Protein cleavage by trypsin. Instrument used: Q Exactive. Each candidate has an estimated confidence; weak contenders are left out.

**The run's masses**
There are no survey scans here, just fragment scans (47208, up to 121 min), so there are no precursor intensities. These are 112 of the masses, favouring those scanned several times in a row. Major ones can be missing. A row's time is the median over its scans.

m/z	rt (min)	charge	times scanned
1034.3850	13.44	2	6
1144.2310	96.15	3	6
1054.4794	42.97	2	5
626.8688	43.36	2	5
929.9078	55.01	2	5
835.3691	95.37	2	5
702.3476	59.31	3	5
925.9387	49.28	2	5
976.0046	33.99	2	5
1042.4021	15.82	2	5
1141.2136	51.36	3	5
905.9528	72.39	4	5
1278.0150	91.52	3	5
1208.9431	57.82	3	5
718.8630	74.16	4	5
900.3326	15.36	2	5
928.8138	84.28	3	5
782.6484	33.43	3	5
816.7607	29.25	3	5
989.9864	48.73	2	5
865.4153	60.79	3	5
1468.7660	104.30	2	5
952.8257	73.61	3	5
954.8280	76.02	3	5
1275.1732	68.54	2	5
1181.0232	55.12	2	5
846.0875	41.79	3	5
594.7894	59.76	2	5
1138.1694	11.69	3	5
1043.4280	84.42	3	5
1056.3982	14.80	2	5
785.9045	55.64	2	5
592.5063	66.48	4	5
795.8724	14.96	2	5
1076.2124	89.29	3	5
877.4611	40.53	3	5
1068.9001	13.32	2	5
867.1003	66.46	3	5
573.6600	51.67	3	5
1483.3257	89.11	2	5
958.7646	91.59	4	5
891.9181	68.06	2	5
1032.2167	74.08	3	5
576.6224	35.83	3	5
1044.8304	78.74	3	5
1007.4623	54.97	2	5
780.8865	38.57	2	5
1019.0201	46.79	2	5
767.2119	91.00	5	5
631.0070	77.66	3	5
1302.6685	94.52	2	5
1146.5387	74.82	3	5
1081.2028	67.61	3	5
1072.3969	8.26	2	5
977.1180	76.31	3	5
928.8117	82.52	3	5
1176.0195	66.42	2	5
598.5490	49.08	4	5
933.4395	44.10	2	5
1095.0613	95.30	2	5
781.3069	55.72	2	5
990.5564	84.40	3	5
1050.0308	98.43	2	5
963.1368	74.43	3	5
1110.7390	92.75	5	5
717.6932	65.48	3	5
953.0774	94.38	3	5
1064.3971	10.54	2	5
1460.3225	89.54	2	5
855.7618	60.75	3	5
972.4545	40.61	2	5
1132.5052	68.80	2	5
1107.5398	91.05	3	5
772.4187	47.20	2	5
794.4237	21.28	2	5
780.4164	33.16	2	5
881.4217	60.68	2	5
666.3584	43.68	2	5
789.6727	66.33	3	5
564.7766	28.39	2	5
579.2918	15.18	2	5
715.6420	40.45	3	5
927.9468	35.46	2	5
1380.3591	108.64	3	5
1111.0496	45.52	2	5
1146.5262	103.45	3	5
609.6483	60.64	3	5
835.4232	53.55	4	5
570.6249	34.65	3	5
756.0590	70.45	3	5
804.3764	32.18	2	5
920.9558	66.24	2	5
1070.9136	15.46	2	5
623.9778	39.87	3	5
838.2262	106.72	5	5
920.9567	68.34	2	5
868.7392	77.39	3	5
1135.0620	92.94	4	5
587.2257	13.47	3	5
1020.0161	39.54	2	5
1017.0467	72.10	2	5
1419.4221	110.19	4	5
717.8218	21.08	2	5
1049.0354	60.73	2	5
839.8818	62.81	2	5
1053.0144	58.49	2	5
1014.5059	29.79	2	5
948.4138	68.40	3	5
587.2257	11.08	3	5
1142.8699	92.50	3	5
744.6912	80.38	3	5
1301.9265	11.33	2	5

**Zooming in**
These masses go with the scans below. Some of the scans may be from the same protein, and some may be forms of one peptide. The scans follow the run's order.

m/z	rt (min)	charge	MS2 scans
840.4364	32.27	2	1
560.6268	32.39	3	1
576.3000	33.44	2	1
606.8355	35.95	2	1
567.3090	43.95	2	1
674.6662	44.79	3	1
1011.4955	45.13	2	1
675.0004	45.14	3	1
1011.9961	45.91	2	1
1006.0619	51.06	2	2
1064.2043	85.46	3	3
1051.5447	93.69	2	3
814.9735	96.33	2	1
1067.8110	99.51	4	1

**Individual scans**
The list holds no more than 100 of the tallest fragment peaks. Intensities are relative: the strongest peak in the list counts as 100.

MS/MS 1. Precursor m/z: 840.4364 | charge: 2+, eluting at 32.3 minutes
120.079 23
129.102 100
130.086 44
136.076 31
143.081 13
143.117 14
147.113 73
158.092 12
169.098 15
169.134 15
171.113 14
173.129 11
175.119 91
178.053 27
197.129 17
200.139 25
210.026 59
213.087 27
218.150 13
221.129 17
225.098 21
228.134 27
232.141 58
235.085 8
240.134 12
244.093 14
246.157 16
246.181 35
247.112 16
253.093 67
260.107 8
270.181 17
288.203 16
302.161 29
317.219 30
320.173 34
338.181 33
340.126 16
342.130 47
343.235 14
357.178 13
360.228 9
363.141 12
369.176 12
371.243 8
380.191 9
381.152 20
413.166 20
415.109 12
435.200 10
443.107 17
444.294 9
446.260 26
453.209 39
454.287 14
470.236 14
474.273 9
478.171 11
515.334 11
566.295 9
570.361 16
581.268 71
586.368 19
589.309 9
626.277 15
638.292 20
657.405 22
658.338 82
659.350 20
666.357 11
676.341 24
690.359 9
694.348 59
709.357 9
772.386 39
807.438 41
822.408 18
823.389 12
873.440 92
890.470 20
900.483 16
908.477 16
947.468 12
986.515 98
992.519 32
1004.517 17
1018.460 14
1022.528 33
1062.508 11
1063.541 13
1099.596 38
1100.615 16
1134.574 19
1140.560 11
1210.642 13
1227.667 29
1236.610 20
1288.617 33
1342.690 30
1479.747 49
Ion assignments: 129.102 y1-H2O, 130.086 y1-NH3, 143.117 AV-CO internal, 147.113 y1, 171.113 AV internal, 173.129 a2, 213.087 PD internal, 225.098 SH internal, 244.093 DQ internal, 246.181 y2, 253.093 HD internal, 317.219 y3, 320.173 b3-H2O, 338.181 b3, 340.126 SHD internal, 342.130 PDE internal, 357.178 DQL internal, 381.152 HDQ internal, 413.166 PDEA internal, 435.200 b4-H2O, 446.260 y4, 453.209 b4, 581.268 b5, 658.338 y6, 666.357 a6, 676.341 b6-H2O, 694.348 b6, 772.386 y7, 807.438 b7, 873.440 y8, 890.470 b8-H2O, 908.477 b8, 986.515 y9, 1004.517 b9-H2O, 1022.528 b9, 1099.596 y10, 1210.642 y11-NH3, 1227.667 y11, 1342.690 y12, 1479.747 y13
Peptide call: LSHDQLLTNPDEAVK 0.99

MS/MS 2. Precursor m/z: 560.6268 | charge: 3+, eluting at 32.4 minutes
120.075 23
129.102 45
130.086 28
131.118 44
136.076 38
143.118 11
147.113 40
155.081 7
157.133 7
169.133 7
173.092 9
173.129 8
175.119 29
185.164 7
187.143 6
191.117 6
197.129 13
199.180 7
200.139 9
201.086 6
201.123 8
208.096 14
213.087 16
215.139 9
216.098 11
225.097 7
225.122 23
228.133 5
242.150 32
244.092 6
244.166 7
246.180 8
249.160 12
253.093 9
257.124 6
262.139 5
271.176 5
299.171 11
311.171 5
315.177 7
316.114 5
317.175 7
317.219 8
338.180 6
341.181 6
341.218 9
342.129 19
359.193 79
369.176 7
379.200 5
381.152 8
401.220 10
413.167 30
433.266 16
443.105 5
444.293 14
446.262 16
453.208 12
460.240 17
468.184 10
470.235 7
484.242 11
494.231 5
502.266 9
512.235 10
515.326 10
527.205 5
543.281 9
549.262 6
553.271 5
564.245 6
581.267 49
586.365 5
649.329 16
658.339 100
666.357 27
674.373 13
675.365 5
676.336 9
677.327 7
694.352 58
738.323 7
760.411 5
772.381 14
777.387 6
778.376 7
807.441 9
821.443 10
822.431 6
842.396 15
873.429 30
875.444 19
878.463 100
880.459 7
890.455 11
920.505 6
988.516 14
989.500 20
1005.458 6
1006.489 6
The same neutral mass as scan 1, at another charge and at about the same time. The peaks in common include scan 1's b7, y1, y2, y3, y4, y6, y7 and y8.
Ion assignments: 129.102 y1-H2O, 130.086 y1-NH3, 147.113 y1, 173.129 a2, 201.123 b2, 246.180 y2, 316.114 DEA internal, 317.219 y3, 338.180 b3, 342.129 PDE internal, 381.152 HDQ internal, 413.167 PDEA internal, 446.262 y4, 453.208 b4, 468.184 SHDQ internal, 494.231 HDQL internal, 512.235 PDEAV internal, 543.281 y5-H2O, 553.271 a5, 564.245 b5-NH3, 581.267 b5, 658.339 y6, 666.357 a6, 676.336 b6-H2O, 677.327 b6-NH3, 694.352 b6, 772.381 y7, 807.441 b7, 873.429 y8
Peptide call: LSHDQLLTNPDEAVK 0.99

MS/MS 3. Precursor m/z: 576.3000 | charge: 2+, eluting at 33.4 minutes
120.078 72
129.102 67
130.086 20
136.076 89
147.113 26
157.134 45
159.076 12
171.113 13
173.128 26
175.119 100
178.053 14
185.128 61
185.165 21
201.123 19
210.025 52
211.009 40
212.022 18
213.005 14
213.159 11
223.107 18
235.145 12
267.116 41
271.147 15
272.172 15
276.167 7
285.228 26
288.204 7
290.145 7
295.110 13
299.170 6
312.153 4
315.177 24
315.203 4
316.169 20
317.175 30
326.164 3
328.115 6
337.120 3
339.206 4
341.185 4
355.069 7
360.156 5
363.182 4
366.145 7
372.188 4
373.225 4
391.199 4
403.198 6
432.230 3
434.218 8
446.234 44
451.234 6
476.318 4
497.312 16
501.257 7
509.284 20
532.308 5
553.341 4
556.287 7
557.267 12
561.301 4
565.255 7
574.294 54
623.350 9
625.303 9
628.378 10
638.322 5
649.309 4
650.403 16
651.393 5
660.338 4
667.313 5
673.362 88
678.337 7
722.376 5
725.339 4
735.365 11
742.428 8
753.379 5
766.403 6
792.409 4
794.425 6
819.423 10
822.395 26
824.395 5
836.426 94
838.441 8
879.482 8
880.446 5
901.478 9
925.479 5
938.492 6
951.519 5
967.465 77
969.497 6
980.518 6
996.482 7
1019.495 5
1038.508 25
Ion assignments: 136.076 Imm-Y, 157.134 a2, 175.119 y1, 185.128 b2, 267.116 MY-CO internal, 290.145 y2, 295.110 MY internal, 316.169 b3, 366.145 AMY internal, 372.188 y3-NH3, 391.199 YVQ internal, 446.234 y4, 556.287 y5-H2O, 557.267 y5-NH3, 574.294 y5, 673.362 y6, 836.426 y7, 967.465 y8, 1038.508 y9
Peptide call: LAMYVQGVDR 0.99

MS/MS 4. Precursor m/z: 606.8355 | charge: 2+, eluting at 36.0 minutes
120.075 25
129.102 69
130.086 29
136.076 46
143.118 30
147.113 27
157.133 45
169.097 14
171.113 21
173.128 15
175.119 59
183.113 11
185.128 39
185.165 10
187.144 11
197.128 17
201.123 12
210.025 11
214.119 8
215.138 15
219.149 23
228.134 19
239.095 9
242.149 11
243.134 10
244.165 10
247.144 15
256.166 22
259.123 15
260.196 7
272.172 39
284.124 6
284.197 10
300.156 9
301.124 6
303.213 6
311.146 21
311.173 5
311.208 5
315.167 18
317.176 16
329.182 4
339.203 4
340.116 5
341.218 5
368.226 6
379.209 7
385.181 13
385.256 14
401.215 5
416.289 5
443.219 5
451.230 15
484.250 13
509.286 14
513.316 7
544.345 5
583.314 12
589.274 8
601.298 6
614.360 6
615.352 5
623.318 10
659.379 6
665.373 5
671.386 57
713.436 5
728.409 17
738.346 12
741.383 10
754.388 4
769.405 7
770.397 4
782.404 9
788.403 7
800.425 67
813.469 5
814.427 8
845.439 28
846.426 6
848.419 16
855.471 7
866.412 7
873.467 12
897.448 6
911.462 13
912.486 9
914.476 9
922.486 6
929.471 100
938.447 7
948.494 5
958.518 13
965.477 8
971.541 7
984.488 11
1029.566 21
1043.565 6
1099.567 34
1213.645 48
Ion assignments: 143.118 a2, 171.113 b2, 175.119 y1, 272.172 y2, 284.197 b3, 300.156 GIE internal, 339.203 QLP internal, 368.226 y3-NH3, 385.256 y3, 513.316 y4, 614.360 y5, 671.386 y6, 800.425 y7, 911.462 y8-H2O, 929.471 y8, 1099.567 y10
Peptide call: LGIEEGTQLPR 0.99

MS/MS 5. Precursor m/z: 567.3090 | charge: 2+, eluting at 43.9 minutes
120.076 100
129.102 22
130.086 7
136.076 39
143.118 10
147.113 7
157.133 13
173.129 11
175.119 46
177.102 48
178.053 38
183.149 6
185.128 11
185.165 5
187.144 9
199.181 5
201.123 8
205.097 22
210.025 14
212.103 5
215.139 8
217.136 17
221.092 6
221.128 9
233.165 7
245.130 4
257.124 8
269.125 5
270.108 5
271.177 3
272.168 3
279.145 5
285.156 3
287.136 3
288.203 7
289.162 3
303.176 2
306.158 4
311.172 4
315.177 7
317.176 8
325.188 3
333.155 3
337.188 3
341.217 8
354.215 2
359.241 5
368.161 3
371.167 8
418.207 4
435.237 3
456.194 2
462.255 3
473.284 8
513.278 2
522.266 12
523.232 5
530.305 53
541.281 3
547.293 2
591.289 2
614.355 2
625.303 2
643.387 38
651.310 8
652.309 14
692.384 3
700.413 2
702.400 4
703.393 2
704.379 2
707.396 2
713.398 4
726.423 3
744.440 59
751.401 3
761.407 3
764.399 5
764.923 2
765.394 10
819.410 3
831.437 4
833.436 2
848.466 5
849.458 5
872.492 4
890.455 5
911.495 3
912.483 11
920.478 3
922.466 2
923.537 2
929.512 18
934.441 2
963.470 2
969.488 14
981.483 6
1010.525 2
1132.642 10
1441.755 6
Ion assignments: 175.119 y1, 177.102 a2, 205.097 b2, 269.125 GQT-H2O internal, 271.177 y2-NH3, 285.156 LGN internal, 287.136 GQT internal, 288.203 y2, 333.155 FGQ internal, 359.241 y3, 473.284 y4, 513.278 y5-NH3, 530.305 y5, 643.387 y6, 726.423 y7-H2O, 744.440 y7, 872.492 y8, 911.495 y9-H2O, 912.483 y9-NH3, 929.512 y9
Peptide call: GFGQTLGNALR 0.99

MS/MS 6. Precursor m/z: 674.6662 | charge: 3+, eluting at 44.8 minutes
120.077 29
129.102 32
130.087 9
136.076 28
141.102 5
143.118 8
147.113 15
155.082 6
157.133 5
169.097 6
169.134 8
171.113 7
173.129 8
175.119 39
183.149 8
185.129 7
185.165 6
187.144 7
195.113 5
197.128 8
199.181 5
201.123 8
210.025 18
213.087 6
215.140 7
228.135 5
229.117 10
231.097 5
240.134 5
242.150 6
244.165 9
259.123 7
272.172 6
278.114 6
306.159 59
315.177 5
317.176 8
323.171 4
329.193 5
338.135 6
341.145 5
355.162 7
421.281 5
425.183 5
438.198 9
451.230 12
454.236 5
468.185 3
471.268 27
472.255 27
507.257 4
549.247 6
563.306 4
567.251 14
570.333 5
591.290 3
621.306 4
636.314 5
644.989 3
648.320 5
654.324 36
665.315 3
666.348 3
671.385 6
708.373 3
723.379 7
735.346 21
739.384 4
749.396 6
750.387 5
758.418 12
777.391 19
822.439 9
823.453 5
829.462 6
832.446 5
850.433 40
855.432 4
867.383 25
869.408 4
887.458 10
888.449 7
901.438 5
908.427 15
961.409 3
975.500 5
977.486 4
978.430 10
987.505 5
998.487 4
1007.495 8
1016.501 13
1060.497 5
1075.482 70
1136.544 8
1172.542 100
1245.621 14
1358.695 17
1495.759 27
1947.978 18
Ion assignments: 136.076 Imm-Y, 175.119 y1, 278.114 GGY internal, 306.159 y2, 323.171 PPQ internal, 341.145 PQD internal, 425.183 GGYF internal, 438.198 PPQD internal, 507.257 b5, 549.247 y4, 636.314 y11++, 648.320 y5, 654.324 b6, 735.346 y6, 832.446 b8-H2O, 961.409 y8-NH3, 978.430 y8, 1075.482 y9, 1172.542 y10
Peptide call: TKGGYFPVPPQDSVQDMR 0.99

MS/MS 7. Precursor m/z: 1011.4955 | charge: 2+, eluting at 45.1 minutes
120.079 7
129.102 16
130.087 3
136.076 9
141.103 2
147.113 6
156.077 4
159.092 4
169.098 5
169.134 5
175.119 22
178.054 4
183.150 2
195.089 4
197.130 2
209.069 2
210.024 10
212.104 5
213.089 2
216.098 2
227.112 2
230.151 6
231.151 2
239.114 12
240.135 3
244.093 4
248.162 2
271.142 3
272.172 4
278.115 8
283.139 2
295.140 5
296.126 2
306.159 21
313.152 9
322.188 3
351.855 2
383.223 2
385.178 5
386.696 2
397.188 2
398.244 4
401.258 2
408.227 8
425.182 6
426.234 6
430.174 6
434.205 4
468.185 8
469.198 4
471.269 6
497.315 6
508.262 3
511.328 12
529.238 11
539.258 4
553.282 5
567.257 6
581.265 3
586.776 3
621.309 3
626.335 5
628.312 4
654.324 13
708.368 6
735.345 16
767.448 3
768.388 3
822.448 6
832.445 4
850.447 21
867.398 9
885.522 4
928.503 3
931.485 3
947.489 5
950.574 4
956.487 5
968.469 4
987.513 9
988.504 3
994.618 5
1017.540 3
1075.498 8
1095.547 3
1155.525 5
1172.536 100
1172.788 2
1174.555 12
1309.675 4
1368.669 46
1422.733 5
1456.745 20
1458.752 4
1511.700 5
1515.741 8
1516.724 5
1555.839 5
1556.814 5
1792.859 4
The same neutral mass as scan 6, in a different charge state and at about the same time. The peaks in common include scan 6's b6, y1, y2, y6, y9 and y10.
Ion assignments: 120.079 Imm-F, 136.076 Imm-Y, 169.134 PV-CO internal, 175.119 y1, 197.130 PV internal, 216.098 QD-CO internal, 230.151 b2, 244.093 QD internal, 278.115 GGY internal, 306.159 y2, 425.182 GGYF internal, 529.238 y9-H2O++, 586.776 y10++, 626.335 a6, 654.324 b6, 735.345 y6, 822.448 a8, 832.445 b8-H2O, 850.447 b8, 947.489 b9, 1075.498 y9, 1155.525 y10-NH3, 1172.536 y10, 1368.669 y12, 1515.741 y13, 1792.859 y16
Peptide call: TKGGYFPVPPQDSVQDMR 0.90

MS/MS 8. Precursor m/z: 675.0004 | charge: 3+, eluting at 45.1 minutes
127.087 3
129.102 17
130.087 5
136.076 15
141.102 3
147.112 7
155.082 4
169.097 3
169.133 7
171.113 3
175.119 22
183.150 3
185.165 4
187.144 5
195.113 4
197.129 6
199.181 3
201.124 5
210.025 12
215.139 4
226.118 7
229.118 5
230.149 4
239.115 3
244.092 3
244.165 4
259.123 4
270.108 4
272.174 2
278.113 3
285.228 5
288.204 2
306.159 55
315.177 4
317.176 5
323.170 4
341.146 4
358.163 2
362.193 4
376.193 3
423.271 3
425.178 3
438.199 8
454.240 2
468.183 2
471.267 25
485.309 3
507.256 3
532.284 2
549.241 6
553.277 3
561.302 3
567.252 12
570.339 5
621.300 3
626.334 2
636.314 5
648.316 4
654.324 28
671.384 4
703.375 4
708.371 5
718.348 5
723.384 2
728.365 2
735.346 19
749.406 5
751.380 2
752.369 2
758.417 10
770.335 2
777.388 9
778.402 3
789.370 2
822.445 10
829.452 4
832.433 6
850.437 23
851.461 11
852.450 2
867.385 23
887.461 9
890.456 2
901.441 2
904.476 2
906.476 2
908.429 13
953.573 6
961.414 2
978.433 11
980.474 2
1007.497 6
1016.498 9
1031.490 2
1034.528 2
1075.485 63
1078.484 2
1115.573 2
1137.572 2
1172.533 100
Ion assignments: 136.076 Imm-Y, 169.133 PV-CO internal, 175.119 y1, 195.113 PP internal, 197.129 PV internal, 226.118 PQ internal, 230.149 b2, 244.092 QD internal, 278.113 GGY internal, 306.159 y2, 323.170 PPQ internal, 341.146 PQD internal, 376.193 b7++, 438.199 PPQD internal, 507.256 b5, 549.241 y4, 626.334 a6, 636.314 y11++, 648.316 y5, 654.324 b6, 723.384 a7, 728.365 b14-H2O++, 735.346 y6, 751.380 b7, 832.433 b8-H2O, 850.437 b8, 961.414 y8-NH3, 978.433 y8, 1075.485 y9, 1172.533 y10
Peptide call: TKGGYFPVPPQDSVQDMR picked at isotope +1 0.99

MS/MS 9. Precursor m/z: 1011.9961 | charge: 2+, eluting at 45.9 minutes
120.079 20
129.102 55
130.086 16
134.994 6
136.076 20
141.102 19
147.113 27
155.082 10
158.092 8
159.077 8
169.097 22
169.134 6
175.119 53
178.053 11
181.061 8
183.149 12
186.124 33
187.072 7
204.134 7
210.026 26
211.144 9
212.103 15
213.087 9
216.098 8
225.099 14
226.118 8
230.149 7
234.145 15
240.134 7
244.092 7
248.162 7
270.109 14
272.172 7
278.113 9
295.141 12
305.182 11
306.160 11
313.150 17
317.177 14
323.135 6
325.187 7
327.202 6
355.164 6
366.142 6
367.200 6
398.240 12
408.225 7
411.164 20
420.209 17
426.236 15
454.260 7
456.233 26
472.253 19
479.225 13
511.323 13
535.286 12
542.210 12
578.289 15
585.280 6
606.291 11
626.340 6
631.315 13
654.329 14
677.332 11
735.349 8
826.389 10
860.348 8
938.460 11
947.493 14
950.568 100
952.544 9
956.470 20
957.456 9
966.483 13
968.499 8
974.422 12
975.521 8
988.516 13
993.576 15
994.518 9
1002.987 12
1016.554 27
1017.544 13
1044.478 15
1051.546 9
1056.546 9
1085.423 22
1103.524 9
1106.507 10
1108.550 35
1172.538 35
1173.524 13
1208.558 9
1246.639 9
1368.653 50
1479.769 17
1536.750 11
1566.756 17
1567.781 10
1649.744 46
Ion assignments: 120.079 Imm-F, 136.076 Imm-Y, 158.092 y1-NH3, 175.119 y1, 230.149 b2, 306.160 y2, 578.289 b11-NH3++, 654.329 b6, 735.349 y6, 947.493 b9, 1002.987 p-NH3++, 1172.538 y10, 1368.653 y12
Peptide call: TKGGYFPVPPQDSVQDMR picked at isotope +1 0.75

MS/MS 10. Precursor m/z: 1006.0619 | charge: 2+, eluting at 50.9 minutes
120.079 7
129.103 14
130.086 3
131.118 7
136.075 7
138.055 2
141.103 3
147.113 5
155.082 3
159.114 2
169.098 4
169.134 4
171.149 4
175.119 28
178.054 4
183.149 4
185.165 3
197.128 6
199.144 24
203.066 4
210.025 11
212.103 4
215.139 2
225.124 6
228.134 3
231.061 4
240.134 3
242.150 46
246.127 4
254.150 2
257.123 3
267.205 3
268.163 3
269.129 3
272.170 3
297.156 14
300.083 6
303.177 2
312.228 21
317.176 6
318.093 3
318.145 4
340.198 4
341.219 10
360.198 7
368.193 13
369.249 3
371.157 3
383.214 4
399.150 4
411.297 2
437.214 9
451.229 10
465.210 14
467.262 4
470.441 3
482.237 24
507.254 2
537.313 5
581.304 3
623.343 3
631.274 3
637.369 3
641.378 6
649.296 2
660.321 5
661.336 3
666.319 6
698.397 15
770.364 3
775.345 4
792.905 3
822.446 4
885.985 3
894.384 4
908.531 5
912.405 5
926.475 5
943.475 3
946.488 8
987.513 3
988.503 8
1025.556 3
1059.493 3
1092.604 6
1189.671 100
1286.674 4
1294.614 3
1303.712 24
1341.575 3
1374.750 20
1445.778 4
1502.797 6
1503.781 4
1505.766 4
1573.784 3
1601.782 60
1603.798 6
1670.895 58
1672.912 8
Ion assignments: 141.103 PA-CO internal, 155.082 GP internal, 169.098 PA internal, 169.134 VP-CO internal, 175.119 y1, 197.128 VP internal, 212.103 NP internal, 225.124 b2-NH3, 228.134 QV internal, 242.150 b2, 257.123 AAN internal, 268.163 VPA internal, 297.156 PAGA internal, 303.177 y2, 341.219 b3, 360.198 y3, 368.193 PAGAA internal, 467.262 PALGQ internal, 482.237 PAGAAN internal, 637.369 b7, 641.378 y6, 698.397 y7, 822.446 b9, 908.531 y9, 1092.604 y11, 1189.671 y12, 1286.674 y13-NH3, 1303.712 y13, 1374.750 y14, 1445.778 y15, 1502.797 y16, 1670.895 y18
Peptide call: LQVPAGAANPSPPIGPALGQR 0.99

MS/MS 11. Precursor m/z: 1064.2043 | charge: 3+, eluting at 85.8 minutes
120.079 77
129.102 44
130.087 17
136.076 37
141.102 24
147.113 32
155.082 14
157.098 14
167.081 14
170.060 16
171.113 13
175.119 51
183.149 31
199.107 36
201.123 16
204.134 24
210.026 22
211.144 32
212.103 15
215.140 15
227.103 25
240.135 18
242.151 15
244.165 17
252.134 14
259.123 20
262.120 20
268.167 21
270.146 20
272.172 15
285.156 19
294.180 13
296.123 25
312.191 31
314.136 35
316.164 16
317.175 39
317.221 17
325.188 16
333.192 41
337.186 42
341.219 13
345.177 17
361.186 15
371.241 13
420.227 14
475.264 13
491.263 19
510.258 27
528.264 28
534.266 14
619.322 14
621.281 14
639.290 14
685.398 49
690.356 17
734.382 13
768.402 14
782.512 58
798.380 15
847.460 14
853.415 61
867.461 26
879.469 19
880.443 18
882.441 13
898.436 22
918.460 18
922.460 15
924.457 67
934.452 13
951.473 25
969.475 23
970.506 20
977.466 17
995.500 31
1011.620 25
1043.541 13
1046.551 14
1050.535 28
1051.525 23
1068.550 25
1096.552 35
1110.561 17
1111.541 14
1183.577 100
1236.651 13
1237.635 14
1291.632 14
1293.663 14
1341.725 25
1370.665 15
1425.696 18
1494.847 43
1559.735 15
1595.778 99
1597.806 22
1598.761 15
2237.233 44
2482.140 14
Ion assignments: none made
Peptide call: no confident match

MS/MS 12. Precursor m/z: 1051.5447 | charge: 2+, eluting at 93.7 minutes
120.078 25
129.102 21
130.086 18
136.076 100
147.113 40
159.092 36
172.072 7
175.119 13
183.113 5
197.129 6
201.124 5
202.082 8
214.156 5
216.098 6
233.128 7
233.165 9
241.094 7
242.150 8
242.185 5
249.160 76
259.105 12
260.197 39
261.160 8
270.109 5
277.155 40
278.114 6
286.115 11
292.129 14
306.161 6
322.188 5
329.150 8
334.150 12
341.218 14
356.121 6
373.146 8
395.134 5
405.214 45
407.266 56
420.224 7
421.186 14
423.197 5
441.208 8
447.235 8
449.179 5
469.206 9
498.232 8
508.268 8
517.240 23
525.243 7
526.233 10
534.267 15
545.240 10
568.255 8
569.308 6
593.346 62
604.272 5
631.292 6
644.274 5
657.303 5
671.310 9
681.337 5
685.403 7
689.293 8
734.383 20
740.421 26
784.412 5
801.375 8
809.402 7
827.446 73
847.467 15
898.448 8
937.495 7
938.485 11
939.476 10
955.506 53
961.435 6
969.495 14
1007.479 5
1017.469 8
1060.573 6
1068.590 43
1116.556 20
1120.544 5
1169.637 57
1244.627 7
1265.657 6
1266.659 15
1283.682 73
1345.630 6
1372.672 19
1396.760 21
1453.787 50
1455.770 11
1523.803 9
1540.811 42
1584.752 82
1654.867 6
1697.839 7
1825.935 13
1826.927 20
Ion assignments: 120.078 Imm-F, 136.076 Imm-Y, 159.092 Imm-W, 175.119 y1, 249.160 a2, 277.155 b2, 322.188 y2, 405.214 b3, 469.206 PDQQ internal, 508.268 y3, 784.412 y5, 898.448 y6, 969.495 y7, 1116.556 y8, 1244.627 y9, 1372.672 y10, 1584.752 y12, 1697.839 y13, 1825.935 y14, 1826.927 y14 13C
Peptide call: LYQLPDQQFANLYWFR 0.90

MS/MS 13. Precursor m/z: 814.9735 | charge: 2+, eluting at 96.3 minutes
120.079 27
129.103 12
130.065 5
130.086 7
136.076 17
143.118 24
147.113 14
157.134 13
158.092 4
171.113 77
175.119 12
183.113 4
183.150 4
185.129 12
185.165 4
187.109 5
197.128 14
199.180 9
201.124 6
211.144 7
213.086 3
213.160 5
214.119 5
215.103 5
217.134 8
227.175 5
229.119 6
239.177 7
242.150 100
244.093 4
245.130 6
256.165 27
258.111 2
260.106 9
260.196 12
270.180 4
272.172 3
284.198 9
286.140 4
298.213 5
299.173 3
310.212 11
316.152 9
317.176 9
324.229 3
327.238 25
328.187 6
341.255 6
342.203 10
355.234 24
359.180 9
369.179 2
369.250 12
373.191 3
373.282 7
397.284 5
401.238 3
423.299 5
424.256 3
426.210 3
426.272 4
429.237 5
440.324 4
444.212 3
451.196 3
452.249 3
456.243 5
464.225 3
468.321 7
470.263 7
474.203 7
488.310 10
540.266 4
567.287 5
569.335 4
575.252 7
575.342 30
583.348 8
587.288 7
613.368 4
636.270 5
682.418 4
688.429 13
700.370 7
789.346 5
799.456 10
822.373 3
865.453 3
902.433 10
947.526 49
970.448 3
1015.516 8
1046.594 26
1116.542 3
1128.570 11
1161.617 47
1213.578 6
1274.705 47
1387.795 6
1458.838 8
Ion assignments: 129.103 y1-H2O, 130.086 y1-NH3, 143.118 a2, 147.113 y1, 157.134 AL-CO internal, 171.113 b2, 185.129 AL internal, 187.109 VS internal, 199.180 LL-CO internal, 201.124 LD-CO internal, 215.103 DV internal, 227.175 LL internal, 229.119 LD internal, 242.150 b3, 256.165 AAL internal, 260.106 MQ internal, 260.196 y2, 298.213 ALL internal, 316.152 VSE internal, 327.238 a4, 328.187 LDV internal, 342.203 LLD internal, 355.234 b4, 369.250 AALL internal, 373.282 y3, 429.237 VSEI internal, 440.324 a5, 444.212 QVSE internal, 468.321 b5, 474.203 DVMQ internal, 583.348 b6, 682.418 b7, 688.429 y6, 799.456 y7-NH3, 947.526 y8, 1046.594 y9, 1161.617 y10, 1274.705 y11, 1387.795 y12, 1458.838 y13
Peptide call: VAALLDVMQVSEIIK 0.99

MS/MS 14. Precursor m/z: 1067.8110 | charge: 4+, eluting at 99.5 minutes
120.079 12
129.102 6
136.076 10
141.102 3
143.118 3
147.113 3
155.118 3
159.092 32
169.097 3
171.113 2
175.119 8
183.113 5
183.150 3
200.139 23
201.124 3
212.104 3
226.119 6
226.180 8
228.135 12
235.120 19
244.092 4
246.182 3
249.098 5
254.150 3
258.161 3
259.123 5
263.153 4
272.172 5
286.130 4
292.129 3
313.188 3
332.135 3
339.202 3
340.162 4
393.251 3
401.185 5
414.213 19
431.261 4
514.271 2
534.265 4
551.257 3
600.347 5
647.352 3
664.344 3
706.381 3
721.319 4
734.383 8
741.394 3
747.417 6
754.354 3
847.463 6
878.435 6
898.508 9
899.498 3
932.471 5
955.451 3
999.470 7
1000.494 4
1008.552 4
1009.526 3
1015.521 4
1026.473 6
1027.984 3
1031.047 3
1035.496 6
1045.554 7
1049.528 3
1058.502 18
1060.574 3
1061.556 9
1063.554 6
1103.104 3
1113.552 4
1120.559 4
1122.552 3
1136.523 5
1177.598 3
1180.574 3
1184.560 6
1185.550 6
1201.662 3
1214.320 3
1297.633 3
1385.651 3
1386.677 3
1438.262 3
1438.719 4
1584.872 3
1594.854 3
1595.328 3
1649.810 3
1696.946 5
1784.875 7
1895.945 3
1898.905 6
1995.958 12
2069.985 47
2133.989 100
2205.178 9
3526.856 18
Ion assignments: 120.079 Imm-F, 129.102 y1-H2O, 136.076 Imm-Y, 147.113 y1, 169.097 b2-NH3, 747.417 b7, 878.435 y8, 1045.554 b18++, 1063.554 p-NH3++++, 1438.262 b26++, 1438.719 y27++, 2205.178 b19
Peptide call: KGTTPYVTHFIFRPLMSIDTAELGKATTLEAVGTTQNMK 0.45

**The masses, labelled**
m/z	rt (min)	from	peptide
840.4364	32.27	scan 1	LSHDQLLTNPDEAVK
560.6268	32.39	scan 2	LSHDQLLTNPDEAVK
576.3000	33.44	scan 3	LAMYVQGVDR
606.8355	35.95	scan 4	LGIEEGTQLPR
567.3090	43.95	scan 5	GFGQTLGNALR
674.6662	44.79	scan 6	TKGGYFPVPPQDSVQDMR
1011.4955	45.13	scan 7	TKGGYFPVPPQDSVQDMR
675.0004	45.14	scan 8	TKGGYFPVPPQDSVQDMR picked at isotope +1
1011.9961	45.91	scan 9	TKGGYFPVPPQDSVQDMR picked at isotope +1 (uncertain)
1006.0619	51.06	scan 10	LQVPAGAANPSPPIGPALGQR
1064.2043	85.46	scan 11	no label
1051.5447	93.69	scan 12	LYQLPDQQFANLYWFR
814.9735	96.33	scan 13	VAALLDVMQVSEIIK
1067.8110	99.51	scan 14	KGTTPYVTHFIFRPLMSIDTAELGKATTLEAVGTTQNMK (only a guess)